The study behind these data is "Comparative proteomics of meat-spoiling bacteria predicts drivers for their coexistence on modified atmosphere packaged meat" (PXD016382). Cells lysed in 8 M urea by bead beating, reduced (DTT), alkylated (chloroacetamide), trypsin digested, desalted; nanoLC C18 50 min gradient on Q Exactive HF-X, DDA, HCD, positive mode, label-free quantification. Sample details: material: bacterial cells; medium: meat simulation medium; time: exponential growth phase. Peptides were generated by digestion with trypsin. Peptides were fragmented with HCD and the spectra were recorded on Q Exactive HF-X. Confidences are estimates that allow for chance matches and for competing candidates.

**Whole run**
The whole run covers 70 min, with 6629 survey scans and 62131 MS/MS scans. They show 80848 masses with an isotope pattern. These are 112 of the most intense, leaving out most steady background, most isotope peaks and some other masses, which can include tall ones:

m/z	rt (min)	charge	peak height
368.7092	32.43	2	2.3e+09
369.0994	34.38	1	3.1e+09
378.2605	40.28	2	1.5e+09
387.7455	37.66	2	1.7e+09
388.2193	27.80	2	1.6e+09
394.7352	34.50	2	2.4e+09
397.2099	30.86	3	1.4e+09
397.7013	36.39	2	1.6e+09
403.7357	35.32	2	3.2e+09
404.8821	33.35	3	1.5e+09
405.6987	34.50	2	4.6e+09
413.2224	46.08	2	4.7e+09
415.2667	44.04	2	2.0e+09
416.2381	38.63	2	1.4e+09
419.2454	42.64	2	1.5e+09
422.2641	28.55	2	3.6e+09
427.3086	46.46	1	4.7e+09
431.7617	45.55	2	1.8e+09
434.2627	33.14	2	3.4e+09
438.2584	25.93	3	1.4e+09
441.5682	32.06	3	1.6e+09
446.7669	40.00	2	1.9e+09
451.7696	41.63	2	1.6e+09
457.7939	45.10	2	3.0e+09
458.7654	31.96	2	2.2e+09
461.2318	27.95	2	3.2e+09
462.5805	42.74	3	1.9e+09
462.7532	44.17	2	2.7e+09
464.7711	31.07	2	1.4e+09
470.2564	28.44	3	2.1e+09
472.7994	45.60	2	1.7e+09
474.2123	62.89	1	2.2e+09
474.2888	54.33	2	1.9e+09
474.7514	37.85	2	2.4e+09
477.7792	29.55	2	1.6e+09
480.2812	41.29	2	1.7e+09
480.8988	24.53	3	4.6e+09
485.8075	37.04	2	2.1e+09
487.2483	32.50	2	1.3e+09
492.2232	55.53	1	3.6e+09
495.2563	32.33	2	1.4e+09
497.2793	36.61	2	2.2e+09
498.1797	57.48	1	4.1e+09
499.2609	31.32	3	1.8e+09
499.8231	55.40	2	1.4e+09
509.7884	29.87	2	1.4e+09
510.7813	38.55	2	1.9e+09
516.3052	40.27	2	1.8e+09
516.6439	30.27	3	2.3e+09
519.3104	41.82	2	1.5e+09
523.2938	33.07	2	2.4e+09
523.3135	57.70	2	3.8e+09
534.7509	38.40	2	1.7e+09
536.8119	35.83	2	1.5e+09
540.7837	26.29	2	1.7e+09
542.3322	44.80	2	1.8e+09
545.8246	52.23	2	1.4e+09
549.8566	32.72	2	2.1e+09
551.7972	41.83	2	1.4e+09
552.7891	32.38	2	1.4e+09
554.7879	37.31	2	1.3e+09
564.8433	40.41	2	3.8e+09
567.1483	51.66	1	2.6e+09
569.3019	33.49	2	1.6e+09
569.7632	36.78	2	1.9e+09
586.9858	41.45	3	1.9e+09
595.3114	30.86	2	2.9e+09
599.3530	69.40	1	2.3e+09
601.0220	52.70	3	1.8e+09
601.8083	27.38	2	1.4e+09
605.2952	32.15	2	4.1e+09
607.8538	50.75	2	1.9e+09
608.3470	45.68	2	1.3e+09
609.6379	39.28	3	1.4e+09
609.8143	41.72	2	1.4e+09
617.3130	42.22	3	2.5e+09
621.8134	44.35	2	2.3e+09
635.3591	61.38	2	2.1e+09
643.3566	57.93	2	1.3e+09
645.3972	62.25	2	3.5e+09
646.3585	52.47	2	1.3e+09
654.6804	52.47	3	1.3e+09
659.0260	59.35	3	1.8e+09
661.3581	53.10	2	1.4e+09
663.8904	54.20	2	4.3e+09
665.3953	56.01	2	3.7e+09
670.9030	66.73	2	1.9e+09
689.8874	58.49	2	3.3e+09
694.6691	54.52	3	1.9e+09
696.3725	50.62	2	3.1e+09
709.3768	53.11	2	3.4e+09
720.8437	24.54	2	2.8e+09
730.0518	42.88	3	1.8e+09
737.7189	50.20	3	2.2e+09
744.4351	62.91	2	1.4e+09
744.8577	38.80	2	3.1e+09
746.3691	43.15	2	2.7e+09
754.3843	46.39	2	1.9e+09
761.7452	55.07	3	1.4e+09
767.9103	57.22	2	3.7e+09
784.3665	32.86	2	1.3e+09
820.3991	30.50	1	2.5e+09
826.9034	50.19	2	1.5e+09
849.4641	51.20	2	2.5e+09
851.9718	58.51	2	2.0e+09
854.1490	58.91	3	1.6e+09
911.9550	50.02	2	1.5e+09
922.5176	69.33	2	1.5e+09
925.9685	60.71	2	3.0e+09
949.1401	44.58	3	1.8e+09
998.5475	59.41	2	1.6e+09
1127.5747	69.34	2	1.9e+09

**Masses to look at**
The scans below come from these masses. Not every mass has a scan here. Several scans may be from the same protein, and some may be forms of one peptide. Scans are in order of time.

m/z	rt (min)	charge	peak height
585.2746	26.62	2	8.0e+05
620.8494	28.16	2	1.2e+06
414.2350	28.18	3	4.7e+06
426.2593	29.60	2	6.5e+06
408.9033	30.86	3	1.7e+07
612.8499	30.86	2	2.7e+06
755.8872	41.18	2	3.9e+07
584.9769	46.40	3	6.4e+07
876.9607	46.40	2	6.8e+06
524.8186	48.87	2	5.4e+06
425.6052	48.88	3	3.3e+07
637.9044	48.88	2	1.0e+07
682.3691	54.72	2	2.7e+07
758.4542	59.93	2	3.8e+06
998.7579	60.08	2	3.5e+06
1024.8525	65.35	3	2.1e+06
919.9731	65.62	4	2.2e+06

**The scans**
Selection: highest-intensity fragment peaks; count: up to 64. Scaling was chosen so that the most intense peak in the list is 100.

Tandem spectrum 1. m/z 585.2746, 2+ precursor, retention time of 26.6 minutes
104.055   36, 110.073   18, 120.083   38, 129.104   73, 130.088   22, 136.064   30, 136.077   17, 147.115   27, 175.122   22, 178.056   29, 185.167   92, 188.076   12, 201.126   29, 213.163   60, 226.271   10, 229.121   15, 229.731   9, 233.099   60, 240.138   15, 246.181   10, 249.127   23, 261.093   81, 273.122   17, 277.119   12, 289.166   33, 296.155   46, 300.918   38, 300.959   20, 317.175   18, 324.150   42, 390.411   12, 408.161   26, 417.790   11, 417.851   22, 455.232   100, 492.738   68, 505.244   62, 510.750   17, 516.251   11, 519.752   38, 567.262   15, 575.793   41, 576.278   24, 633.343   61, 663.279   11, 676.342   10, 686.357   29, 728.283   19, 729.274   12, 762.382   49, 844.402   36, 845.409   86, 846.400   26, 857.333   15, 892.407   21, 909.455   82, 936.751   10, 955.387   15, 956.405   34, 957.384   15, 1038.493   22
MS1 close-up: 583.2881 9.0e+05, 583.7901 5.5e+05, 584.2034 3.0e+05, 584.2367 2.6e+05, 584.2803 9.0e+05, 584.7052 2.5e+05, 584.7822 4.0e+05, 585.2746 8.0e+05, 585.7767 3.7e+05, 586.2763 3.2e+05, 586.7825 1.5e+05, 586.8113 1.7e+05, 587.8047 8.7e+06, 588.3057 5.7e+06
Assignment: MEFEKSENR [0.99]
Identified fragments: y7²⁺ = 455.232, y7 = 909.455, b2 = 261.093, y4 = 505.244, y5 = 633.343, a2 = 233.099, y6 = 762.382, b5-H2O²⁺ = 324.150, imm(F) = 120.083, y8²⁺ = 519.752, imm(M) = 104.055, y2 = 289.166, b3 = 408.161, p-H2O²⁺ = 576.278, y1 = 175.122, y8 = 1038.493, y5²⁺ = 317.175, y8-H2O²⁺ = 510.750

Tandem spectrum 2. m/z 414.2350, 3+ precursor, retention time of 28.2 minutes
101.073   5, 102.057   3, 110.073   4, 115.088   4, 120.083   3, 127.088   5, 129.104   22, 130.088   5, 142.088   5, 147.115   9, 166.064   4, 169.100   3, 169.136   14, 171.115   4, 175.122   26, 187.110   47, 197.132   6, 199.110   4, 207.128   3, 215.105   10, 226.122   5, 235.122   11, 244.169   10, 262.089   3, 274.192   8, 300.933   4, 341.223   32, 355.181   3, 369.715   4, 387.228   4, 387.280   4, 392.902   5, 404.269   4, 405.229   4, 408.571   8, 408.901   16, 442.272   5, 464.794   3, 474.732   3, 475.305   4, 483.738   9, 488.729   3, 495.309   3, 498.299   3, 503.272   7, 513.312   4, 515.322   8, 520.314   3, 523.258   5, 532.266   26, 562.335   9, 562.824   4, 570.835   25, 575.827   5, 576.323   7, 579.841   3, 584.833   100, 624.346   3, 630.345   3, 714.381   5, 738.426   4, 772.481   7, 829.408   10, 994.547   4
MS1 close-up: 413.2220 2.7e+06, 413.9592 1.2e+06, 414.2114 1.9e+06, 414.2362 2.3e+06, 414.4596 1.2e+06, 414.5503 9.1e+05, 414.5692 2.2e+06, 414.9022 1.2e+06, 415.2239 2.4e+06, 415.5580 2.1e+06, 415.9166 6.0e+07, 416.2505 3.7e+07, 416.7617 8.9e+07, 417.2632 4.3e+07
Assignment: M[Oxidation]NKLPQATPPK [0.99]
Identified fragments: y3 = 341.223, y1-H2O = 129.104, y2 = 244.169, y1 = 147.115, b4 = 503.272, imm(Q) = 101.073, y4 = 442.272, y1-NH3 = 130.088, p-CH4SO³⁺ = 392.902, y3²⁺ = 171.115, y5 = 513.312, y7²⁺ = 369.715, y7 = 738.426, b2 = 262.089, y6-NH3 = 624.346

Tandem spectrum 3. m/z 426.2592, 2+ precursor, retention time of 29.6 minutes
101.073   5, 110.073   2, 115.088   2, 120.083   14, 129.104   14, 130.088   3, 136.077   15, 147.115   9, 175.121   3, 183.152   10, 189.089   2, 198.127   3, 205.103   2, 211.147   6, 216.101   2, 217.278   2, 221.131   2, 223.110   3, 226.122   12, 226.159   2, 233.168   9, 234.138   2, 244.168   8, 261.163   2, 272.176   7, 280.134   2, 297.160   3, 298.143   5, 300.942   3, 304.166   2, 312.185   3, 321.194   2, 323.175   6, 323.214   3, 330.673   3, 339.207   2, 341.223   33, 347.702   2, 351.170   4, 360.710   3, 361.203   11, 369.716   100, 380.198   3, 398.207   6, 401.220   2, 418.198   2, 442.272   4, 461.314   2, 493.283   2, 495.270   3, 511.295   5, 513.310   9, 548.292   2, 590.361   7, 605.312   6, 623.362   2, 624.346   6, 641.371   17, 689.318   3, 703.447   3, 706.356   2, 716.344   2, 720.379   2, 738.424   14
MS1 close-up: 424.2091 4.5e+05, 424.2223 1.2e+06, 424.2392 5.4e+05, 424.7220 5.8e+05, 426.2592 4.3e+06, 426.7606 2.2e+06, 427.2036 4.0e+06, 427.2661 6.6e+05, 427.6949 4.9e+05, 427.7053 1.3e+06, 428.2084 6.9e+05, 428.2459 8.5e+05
Compared with scan 2, this peptide measures about 389.18 Da lighter. Shared peaks include that scan's y1, y2, y3, y4, y5, y7 and y7²⁺.
Assignment: LPQATPPK [0.99]
Identified fragments: y7²⁺ = 369.716, y3 = 341.223, y6 = 641.371, y1-H2O = 129.104, y7 = 738.424, internal PQ = 226.122, y7-NH3²⁺ = 361.203, a2 = 183.152, y1 = 147.115, y5 = 513.310, y2 = 244.168, b2 = 211.147, internal PQAT = 398.207, y6-NH3 = 624.346, b5 = 511.295, imm(Q) = 101.073, y4 = 442.272, y1-NH3 = 130.088, internal PQA = 297.160, y7-H2O²⁺ = 360.710, y6-H2O²⁺ = 312.185, internal PQ-CO = 198.127, y3-H2O = 323.214, y6-H2O = 623.362, y2-H2O = 226.159, b3-H2O = 321.194, b5-H2O = 493.283, b3 = 339.207

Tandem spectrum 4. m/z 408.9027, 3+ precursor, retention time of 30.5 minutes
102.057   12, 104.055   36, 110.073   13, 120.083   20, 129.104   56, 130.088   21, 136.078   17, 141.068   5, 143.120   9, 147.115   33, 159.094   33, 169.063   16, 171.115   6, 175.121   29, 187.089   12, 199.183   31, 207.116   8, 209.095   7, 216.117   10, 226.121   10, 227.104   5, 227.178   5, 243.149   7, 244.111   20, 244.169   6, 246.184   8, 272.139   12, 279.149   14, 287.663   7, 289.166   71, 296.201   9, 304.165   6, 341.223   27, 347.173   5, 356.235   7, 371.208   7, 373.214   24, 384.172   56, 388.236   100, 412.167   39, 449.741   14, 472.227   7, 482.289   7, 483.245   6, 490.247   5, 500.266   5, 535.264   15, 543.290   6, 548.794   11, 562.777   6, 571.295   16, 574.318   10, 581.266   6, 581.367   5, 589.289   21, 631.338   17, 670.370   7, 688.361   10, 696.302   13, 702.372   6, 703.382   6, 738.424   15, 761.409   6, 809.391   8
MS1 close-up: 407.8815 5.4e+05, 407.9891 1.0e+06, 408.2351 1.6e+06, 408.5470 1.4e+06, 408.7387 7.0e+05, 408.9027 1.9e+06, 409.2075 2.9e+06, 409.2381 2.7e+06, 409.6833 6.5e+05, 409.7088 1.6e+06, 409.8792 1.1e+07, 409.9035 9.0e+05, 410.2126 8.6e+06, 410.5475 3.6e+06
Compared with scan 2, this peptide measures about 16.00 Da lighter. The peaks in common include scan 2's y1, y2, y3, y3²⁺ and y7.
Assignment: MNKLPQATPPK [0.90]
Identified fragments: y1-H2O = 129.104, imm(M) = 104.055, y1 = 147.115, y3 = 341.223, y1-NH3 = 130.088, y7 = 738.424, y3²⁺ = 171.115, y2 = 244.169

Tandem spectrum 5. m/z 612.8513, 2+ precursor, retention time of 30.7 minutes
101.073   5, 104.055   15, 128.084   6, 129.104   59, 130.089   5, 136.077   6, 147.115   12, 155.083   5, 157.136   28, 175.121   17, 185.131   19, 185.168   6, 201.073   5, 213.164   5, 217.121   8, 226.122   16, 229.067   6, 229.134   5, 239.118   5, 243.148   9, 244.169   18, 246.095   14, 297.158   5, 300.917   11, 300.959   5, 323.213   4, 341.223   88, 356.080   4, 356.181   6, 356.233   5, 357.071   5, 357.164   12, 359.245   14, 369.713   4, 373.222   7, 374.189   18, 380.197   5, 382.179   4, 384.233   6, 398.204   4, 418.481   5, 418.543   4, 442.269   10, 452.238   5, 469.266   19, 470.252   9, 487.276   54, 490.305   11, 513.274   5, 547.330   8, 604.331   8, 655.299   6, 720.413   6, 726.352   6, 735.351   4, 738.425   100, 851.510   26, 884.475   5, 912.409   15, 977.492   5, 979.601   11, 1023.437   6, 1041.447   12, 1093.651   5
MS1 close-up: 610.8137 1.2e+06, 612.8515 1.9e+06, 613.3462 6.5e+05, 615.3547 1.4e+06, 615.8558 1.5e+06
Same neutral mass as scan 4, in a different charge state and at about the same time. Recurring here: that scan's y1, y2, y3 and y7.
Assignment: MNKLPQATPPK [0.99]
Identified fragments: y7 = 738.425, y3 = 341.223, y1-H2O = 129.104, b4 = 487.276, y8 = 851.510, b4-H2O = 469.266, y2 = 244.169, b3 = 374.189, internal PQ = 226.122, imm(M) = 104.055, b2 = 246.095, b3-NH3 = 357.164, y1 = 147.115, y9 = 979.601, y9²⁺ = 490.305, y4 = 442.269, internal NK = 243.148, b4-NH3 = 470.252, y10²⁺ = 547.330, p-NH3²⁺ = 604.331, y7-H2O = 720.413, b2-NH3 = 229.067, b3-H2O = 356.181, internal PQA = 297.158, internal NKL = 356.233, imm(Q) = 101.073, y1-NH3 = 130.089, y10 = 1093.651, b8 = 884.475, y3-H2O = 323.213, y7²⁺ = 369.713

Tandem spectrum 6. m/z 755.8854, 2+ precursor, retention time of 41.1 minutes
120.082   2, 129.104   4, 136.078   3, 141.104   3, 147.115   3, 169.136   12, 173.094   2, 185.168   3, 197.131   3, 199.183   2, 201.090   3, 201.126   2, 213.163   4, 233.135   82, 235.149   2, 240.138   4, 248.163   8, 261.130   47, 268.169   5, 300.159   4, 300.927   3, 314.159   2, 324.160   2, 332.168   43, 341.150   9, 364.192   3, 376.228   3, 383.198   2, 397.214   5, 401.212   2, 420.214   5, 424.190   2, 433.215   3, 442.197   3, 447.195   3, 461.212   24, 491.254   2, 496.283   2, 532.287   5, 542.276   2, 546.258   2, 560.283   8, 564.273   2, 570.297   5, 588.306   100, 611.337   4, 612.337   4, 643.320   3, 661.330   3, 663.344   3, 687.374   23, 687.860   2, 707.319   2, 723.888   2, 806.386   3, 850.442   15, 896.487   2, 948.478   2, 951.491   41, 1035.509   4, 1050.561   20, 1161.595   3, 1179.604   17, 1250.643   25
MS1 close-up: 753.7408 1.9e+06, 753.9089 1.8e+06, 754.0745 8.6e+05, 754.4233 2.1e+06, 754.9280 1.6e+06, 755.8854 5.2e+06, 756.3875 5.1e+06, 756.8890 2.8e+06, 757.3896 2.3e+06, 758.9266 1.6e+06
Assignment: M[Oxidation]IAEVTYVPAGDTK [0.99]
Identified fragments: y6 = 588.306, a2 = 233.135, b2 = 261.130, b3 = 332.168, y9 = 951.491, y12 = 1250.643, b4 = 461.212, y7 = 687.374, y10 = 1050.561, y11 = 1179.604, y8 = 850.442, internal PAGD = 341.150, y2 = 248.163, b5 = 560.283, b4-CH4SO = 397.214, y4 = 420.214, b3-CH4SO = 268.169, y6-H2O = 570.297, a5 = 532.287, internal AEV = 300.159, y1-H2O = 129.104, b2-CH4SO = 197.131, imm(Y) = 136.078, internal AE = 201.090, y1 = 147.115, b7-H2O = 806.386, y11-H2O = 1161.595, a4 = 433.215, b6 = 661.330, internal PAGDT = 442.197, b6-H2O = 643.320, internal VTY = 364.192, b5-CH4SO = 496.283, b3-H2O = 314.159, p-CH4SO²⁺ = 723.888, y5 = 491.254, internal VT = 201.126, internal AE-CO = 173.094, b5-H2O = 542.276

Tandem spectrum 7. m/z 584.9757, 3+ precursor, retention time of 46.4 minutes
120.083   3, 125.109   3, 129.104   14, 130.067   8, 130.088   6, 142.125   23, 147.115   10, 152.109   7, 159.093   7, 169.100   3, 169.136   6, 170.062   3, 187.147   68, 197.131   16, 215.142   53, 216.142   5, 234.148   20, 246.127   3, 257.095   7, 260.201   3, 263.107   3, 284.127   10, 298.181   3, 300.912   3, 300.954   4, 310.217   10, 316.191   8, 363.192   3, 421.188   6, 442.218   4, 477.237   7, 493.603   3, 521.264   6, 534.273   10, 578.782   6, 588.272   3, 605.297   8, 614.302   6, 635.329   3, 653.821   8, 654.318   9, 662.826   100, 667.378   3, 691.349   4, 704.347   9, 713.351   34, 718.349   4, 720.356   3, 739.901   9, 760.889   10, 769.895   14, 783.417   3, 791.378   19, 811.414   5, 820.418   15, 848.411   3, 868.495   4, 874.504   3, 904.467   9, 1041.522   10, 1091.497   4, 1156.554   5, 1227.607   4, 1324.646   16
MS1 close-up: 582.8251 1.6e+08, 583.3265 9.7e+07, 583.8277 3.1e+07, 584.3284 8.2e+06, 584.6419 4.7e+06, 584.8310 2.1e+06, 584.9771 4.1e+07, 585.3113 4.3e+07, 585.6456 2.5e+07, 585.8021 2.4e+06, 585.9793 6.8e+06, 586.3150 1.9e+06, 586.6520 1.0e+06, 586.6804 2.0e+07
Assignment: ITLTPADHLWQNESK [0.99]
Identified fragments: y11²⁺ = 662.826, a2 = 187.147, b2 = 215.142, y12²⁺ = 713.351, y2 = 234.148, y6 = 791.378, b2-H2O = 197.131, y11 = 1324.646, y14²⁺ = 820.418, y13²⁺ = 769.895, y1-H2O = 129.104, y1 = 147.115, y8 = 1041.522, b3-H2O = 310.217, internal PAD = 284.127, y13-H2O²⁺ = 760.889, internal PADHL = 534.273, y12-H2O²⁺ = 704.347, y11-NH3²⁺ = 654.318, y7 = 904.467, y5 = 605.297, y11-H2O²⁺ = 653.821, internal TLT = 316.191, y4 = 477.237, imm(W) = 159.093, y8²⁺ = 521.264, internal PADH = 421.188, y1-NH3 = 130.088, y9²⁺ = 578.782, y10²⁺ = 614.302, y9 = 1156.554, y14-H2O²⁺ = 811.414, internal PADHLW = 720.356, y3 = 363.192, internal PA = 169.100, internal TLT-H2O = 298.181, y5-NH3 = 588.272

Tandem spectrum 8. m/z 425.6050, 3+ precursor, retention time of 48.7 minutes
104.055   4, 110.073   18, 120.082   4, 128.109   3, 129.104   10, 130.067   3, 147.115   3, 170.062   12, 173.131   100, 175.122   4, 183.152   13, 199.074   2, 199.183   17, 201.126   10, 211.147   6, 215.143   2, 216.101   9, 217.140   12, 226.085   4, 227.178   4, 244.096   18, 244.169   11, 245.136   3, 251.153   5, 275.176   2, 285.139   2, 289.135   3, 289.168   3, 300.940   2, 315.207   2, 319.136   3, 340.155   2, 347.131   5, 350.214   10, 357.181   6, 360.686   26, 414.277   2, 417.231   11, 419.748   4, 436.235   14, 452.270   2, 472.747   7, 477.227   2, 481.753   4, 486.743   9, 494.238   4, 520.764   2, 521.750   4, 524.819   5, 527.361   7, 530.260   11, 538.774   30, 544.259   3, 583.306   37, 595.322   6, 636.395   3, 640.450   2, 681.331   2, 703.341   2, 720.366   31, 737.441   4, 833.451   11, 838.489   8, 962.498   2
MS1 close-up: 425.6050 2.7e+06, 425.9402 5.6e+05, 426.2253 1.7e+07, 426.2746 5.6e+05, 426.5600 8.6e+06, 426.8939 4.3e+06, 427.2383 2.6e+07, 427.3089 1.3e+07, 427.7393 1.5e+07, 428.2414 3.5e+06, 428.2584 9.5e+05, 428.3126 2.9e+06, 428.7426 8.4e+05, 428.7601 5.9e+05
Assignment: LLPLTTALHAPK [0.90]
Identified fragments: imm(H) = 110.073, a2 = 199.183, y2 = 244.169, y10³⁺ = 350.214, y1-H2O = 129.104, y8 = 838.489, y10²⁺ = 524.819, b2 = 227.178, y8²⁺ = 419.748, y7 = 737.441, y1 = 147.115, y6 = 636.395, y3 = 315.207, y4 = 452.270

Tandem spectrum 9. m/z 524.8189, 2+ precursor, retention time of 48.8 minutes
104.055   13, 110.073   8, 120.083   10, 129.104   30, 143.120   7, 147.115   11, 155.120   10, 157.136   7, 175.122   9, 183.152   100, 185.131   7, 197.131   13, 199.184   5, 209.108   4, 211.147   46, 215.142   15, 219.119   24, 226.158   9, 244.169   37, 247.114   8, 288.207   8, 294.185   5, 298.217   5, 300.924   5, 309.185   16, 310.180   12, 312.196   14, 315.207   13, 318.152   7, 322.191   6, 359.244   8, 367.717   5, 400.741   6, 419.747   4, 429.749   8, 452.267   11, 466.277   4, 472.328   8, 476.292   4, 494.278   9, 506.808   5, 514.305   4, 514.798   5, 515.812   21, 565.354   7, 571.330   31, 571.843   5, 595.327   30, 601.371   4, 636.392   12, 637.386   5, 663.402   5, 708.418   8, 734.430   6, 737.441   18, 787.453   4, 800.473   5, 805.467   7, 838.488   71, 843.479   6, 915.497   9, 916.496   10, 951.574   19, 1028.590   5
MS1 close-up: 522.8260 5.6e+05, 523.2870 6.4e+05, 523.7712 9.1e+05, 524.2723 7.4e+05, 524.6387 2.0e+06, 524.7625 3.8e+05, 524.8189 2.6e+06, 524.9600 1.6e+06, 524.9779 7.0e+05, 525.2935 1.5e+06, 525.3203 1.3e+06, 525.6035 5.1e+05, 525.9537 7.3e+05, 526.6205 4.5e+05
Relative to scan 8, the neutral mass is about 226.17 Da lighter. The two peak together, so the shorter may have broken off the longer in the ion source. The peaks in common include scan 8's y1, y2, y3, y4, y6, y7, y8 and y8²⁺.
Assignment: PLTTALHAPK [0.99]
Identified fragments: a2 = 183.152, y8 = 838.488, b2 = 211.147, y2 = 244.169, y1-H2O = 129.104, p-H2O²⁺ = 515.812, y9 = 951.574, y7 = 737.441, internal LT = 215.142, b3 = 312.196, internal LT-H2O = 197.131, y3 = 315.207, y6 = 636.392, y1 = 147.115, y4 = 452.267, y2-H2O = 226.158, imm(H) = 110.073, internal AL = 185.131, b8 = 805.467, y5 = 565.354, internal AL-CO = 157.136, internal ALH = 322.191, b7 = 734.430, b3-H2O = 294.185, b7²⁺ = 367.717, b5-H2O = 466.277, y9²⁺ = 476.292, b8-H2O = 787.453, internal HA = 209.108, y8²⁺ = 419.747

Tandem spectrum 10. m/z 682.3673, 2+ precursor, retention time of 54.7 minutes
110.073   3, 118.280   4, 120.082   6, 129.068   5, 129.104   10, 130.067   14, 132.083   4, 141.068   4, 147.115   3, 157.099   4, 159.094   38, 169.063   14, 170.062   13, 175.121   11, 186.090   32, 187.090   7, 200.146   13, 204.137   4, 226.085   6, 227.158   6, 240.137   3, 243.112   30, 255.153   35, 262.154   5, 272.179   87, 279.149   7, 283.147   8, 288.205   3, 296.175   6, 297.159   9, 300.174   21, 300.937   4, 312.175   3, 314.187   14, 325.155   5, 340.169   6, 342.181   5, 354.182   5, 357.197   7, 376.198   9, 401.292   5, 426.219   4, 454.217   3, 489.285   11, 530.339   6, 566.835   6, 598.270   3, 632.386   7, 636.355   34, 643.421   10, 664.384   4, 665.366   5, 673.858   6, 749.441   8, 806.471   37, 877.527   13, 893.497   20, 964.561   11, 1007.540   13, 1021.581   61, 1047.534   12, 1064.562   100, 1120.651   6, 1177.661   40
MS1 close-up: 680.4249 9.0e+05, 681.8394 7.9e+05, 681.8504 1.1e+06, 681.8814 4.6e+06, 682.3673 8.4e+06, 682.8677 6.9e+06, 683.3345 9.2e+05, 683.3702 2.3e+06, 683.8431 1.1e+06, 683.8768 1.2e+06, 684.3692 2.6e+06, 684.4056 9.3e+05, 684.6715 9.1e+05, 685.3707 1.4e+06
Assignment: WLGNSGIFLNSR [0.99]
Identified fragments: y10 = 1064.562, a2 = 272.179, imm(W) = 159.094, y5 = 636.355, b2 = 300.174, y8 = 893.497, y9 = 1007.540, y10-NH3 = 1047.534, y1 = 175.121, y4 = 489.285, y3 = 376.198, y6 = 749.441, b3 = 357.197, imm(F) = 120.082, p-NH3²⁺ = 673.858, y2 = 262.154, b6-NH3 = 598.270, b4-NH3 = 454.217
Another precursor seems to contribute: GQGVGSAYLELIR [z=2] - b2 = 186.090, b3 = 243.112, y2 = 288.205, b4 = 342.181, y3 = 401.292, y4 = 530.339, y5 = 643.421, y7 = 877.527, y8 = 964.561, y9 = 1021.581, y10 = 1120.651

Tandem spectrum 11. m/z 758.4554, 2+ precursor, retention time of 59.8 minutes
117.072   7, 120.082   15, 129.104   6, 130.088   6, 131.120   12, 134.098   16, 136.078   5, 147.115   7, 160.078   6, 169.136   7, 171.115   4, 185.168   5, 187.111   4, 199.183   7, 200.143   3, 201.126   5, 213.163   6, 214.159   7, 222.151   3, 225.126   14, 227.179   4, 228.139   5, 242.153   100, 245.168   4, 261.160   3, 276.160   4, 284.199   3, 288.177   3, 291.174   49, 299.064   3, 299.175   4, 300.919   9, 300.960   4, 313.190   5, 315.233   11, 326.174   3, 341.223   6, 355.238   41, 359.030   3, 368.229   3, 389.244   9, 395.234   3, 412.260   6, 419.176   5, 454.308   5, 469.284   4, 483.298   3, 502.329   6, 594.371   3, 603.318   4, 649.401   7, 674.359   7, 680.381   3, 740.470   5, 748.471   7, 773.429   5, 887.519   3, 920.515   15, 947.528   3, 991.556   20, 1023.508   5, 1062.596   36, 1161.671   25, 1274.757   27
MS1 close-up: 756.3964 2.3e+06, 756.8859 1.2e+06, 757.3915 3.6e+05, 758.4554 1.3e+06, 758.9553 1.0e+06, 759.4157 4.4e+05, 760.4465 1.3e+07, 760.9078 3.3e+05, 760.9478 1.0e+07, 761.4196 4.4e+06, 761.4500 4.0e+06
Assignment: IQIVAAGDVFILEK [0.99]
Identified fragments: b2 = 242.153, b3 = 355.238, y10 = 1062.596, y12 = 1274.757, y11 = 1161.671, y9 = 991.556, y8 = 920.515, imm(F) = 120.082, b2-NH3 = 225.126, y3 = 389.244, internal IL-CO = 199.183, a2 = 214.159, y1 = 147.115, y6 = 748.471, y5 = 649.401, internal IV = 213.163, internal QIVA = 412.260, internal QIV = 341.223, y1-H2O = 129.104, y4 = 502.329, y1-NH3 = 130.088, internal IV-CO = 185.168, b4 = 454.308, internal VAAG = 299.175, internal VA = 171.115, y2 = 276.160, internal IL = 227.179, internal IVA = 284.199

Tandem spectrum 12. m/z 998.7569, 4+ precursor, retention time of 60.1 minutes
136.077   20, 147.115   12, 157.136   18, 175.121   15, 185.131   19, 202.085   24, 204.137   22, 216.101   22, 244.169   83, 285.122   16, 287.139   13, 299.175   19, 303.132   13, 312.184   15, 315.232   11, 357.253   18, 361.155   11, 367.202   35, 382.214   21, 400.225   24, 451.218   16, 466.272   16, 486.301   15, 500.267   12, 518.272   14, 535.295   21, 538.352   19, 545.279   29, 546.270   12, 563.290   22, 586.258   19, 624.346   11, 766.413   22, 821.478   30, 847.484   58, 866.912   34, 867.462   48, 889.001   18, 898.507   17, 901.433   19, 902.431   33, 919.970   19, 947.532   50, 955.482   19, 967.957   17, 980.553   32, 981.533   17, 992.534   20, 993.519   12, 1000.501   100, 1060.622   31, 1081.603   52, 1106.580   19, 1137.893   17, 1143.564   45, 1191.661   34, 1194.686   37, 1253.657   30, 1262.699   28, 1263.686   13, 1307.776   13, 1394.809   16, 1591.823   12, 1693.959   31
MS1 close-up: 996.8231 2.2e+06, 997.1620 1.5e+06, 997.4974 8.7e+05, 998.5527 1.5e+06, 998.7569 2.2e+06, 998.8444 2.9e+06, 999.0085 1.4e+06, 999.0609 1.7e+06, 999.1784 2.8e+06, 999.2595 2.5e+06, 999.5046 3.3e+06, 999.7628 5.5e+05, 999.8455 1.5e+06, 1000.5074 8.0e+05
Assignment: LANTYPNADLILSHWGTVDAPQM[Oxidation]NVFNGNPADLLHR isolated at M+1 [0.60]; LANTYPN[Deamidated]ADLILSHWGTVDAPQM[Oxidation]NVFNGNPADLLHR [0.25]
The 1 Da shift has two readings: isotope or deamidation.
Identified fragments for the leading candidate: y31³⁺ = 1143.564, y11 = 1253.657, y7 = 821.478, b5-H2O = 545.279, b4 = 400.225, b5 = 563.290, b4-H2O = 382.214, a5 = 535.295, y9 = 992.534, imm(Y) = 136.077, y17²⁺ = 955.482, y10 = 1106.580, b3 = 299.175, b2 = 185.131, y4 = 538.352, y16²⁺ = 919.970, a2 = 157.136, y1 = 175.121, y2 = 312.184, internal ANT = 287.139, b5-NH3 = 546.270, internal PNADLI = 624.346

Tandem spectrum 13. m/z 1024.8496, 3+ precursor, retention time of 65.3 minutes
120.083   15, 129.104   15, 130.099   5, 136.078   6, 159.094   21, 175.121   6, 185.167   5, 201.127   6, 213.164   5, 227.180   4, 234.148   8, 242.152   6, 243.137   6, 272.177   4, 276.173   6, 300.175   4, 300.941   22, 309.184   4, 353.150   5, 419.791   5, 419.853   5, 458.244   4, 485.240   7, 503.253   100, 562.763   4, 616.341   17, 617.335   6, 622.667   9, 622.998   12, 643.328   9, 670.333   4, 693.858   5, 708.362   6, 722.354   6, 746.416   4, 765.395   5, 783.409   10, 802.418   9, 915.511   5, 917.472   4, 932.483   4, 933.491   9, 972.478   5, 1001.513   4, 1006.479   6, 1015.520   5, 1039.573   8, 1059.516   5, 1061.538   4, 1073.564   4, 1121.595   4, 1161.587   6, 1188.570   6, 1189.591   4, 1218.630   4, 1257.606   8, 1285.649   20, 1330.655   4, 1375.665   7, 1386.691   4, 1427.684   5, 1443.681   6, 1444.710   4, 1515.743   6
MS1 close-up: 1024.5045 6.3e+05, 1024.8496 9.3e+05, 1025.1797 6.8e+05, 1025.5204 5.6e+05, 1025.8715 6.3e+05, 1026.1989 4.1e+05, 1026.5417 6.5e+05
Assignment: IFKLEDFC[Carbamidomethyl]GFWIETPDGTLWIPGDSK isolated at M+1 [0.99]
Identified fragments: y5 = 503.253, imm(W) = 159.094, y12 = 1285.649, y6 = 616.341, imm(F) = 120.083, y1-H2O = 129.104, y12²⁺ = 643.328, y7 = 802.418, y2 = 234.148, b10 = 1257.606, y5-H2O = 485.240, y11 = 1188.570, b11²⁺ = 722.354, b11 = 1443.681, y14 = 1515.743, internal FK = 276.173, internal LE = 243.137, y13²⁺ = 693.858, y8 = 915.511, y17-H2O²⁺ = 972.478, internal WI-CO = 272.177, y8²⁺ = 458.244, y13 = 1386.691, internal WI = 300.175, b6 = 746.416, y10 = 1073.564

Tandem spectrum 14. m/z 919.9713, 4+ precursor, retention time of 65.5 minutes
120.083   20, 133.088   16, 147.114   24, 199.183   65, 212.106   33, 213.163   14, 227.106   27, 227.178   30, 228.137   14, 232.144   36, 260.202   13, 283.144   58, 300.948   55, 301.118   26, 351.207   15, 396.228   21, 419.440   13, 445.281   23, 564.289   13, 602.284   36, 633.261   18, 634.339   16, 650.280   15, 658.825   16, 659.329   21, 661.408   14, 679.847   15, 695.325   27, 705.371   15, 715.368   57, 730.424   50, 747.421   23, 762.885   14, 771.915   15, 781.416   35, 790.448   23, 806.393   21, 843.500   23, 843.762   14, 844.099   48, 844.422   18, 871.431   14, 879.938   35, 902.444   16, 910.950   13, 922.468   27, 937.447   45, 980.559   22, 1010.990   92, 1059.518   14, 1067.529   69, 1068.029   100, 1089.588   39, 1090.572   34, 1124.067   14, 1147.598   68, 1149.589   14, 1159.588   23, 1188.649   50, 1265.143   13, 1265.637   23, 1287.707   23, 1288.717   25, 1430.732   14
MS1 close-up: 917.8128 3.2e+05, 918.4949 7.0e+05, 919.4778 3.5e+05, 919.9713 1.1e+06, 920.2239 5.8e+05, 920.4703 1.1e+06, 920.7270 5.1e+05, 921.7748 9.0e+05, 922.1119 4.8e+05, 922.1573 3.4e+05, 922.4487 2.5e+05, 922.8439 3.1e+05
Assignment: LLPSHLEMPEPNAILFDFSDNEWHIGLDNAIK isolated at M+1 [0.99]
Identified fragments: b19-NH3²⁺ = 1068.029, y17²⁺ = 1010.990, y18²⁺ = 1067.529, b10 = 1147.598, a2 = 199.183, internal PNA = 283.144, b13²⁺ = 715.368, y7 = 730.424, y22³⁺ isotope = 844.099, y16²⁺ = 937.447, y15²⁺ = 879.938, internal PN = 212.106, b2 = 227.178, internal PE = 227.106, internal PSHLEM = 695.325, internal DNA = 301.118, y1 = 147.114, y8 = 843.500, y20²⁺ = 1159.588, b7 = 790.448, y22²⁺ isotope = 1265.637, y4 = 445.281, y9 = 980.559, internal PNAI = 396.228, y14²⁺ = 806.393, imm(F) = 120.083, b14²⁺ = 771.915, b12²⁺ = 679.847, y12²⁺ = 705.371, b6 = 661.408, y19²⁺ = 1124.067, y22³⁺ = 843.762, y15-NH3²⁺ = 871.431, y13²⁺ = 762.885, y2 = 260.202, y22²⁺ = 1265.143

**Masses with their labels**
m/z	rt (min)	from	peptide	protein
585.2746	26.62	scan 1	MEFEKSENR	GNAT family N-acetyltransferase (A0AAW9K2H6)
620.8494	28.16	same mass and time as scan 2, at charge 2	M[Oxidation]NKLPQATPPK	MBL fold metallo-hydrolase (A0AAW9JRE9)
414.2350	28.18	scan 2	M[Oxidation]NKLPQATPPK	MBL fold metallo-hydrolase (A0AAW9JRE9)
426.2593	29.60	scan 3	LPQATPPK	MBL fold metallo-hydrolase (A0AAW9JRE9)
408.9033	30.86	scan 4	MNKLPQATPPK	MBL fold metallo-hydrolase (A0AAW9JRE9)
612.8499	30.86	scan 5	MNKLPQATPPK	MBL fold metallo-hydrolase (A0AAW9JRE9)
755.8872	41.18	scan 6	M[Oxidation]IAEVTYVPAGDTK	GNAT family N-acetyltransferase (A0AAW9K2H6)
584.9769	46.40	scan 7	ITLTPADHLWQNESK	MBL fold metallo-hydrolase (A0AAW9JRE9)
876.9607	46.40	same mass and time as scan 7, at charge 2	ITLTPADHLWQNESK	MBL fold metallo-hydrolase (A0AAW9JRE9)
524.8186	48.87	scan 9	PLTTALHAPK	MBL fold metallo-hydrolase (A0AAW9JRE9)
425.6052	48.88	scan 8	LLPLTTALHAPK	MBL fold metallo-hydrolase (A0AAW9JRE9)
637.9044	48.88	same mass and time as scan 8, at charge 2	LLPLTTALHAPK	MBL fold metallo-hydrolase (A0AAW9JRE9)
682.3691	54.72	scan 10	WLGNSGIFLNSR	MBL fold metallo-hydrolase (A0AAW9JRE9)
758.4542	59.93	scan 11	IQIVAAGDVFILEK	MBL fold metallo-hydrolase (A0AAW9JRE9)
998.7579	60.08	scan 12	LANTYPNADLILSHWGTVDAPQM[Oxidation]NVFNGNPADLLHR isolated at M+1 (uncertain)	MBL fold metallo-hydrolase (A0AAW9JRE9)
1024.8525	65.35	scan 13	IFKLEDFC[Carbamidomethyl]GFWIETPDGTLWIPGDSK isolated at M+1	MBL fold metallo-hydrolase (A0AAW9JRE9)
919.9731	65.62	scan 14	LLPSHLEMPEPNAILFDFSDNEWHIGLDNAIK isolated at M+1	MBL fold metallo-hydrolase (A0AAW9JRE9)

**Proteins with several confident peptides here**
- Scans 1 and 6: 2 peptides of GNAT family N-acetyltransferase (RAK27_02420, A0AAW9K2H6). These scans cover residues 1-9 and 19-32 of its 90 residues.
- Scans 2, 3, 4, 5, 7, 8, 9, 10, 11, 12, 13 and 14: 10 peptides of MBL fold metallo-hydrolase (RAK27_00565, A0AAW9JRE9). These scans cover residues 1-11, 30-41, 93-104, 134-148, 153-246 and 253-266 of its 266 residues.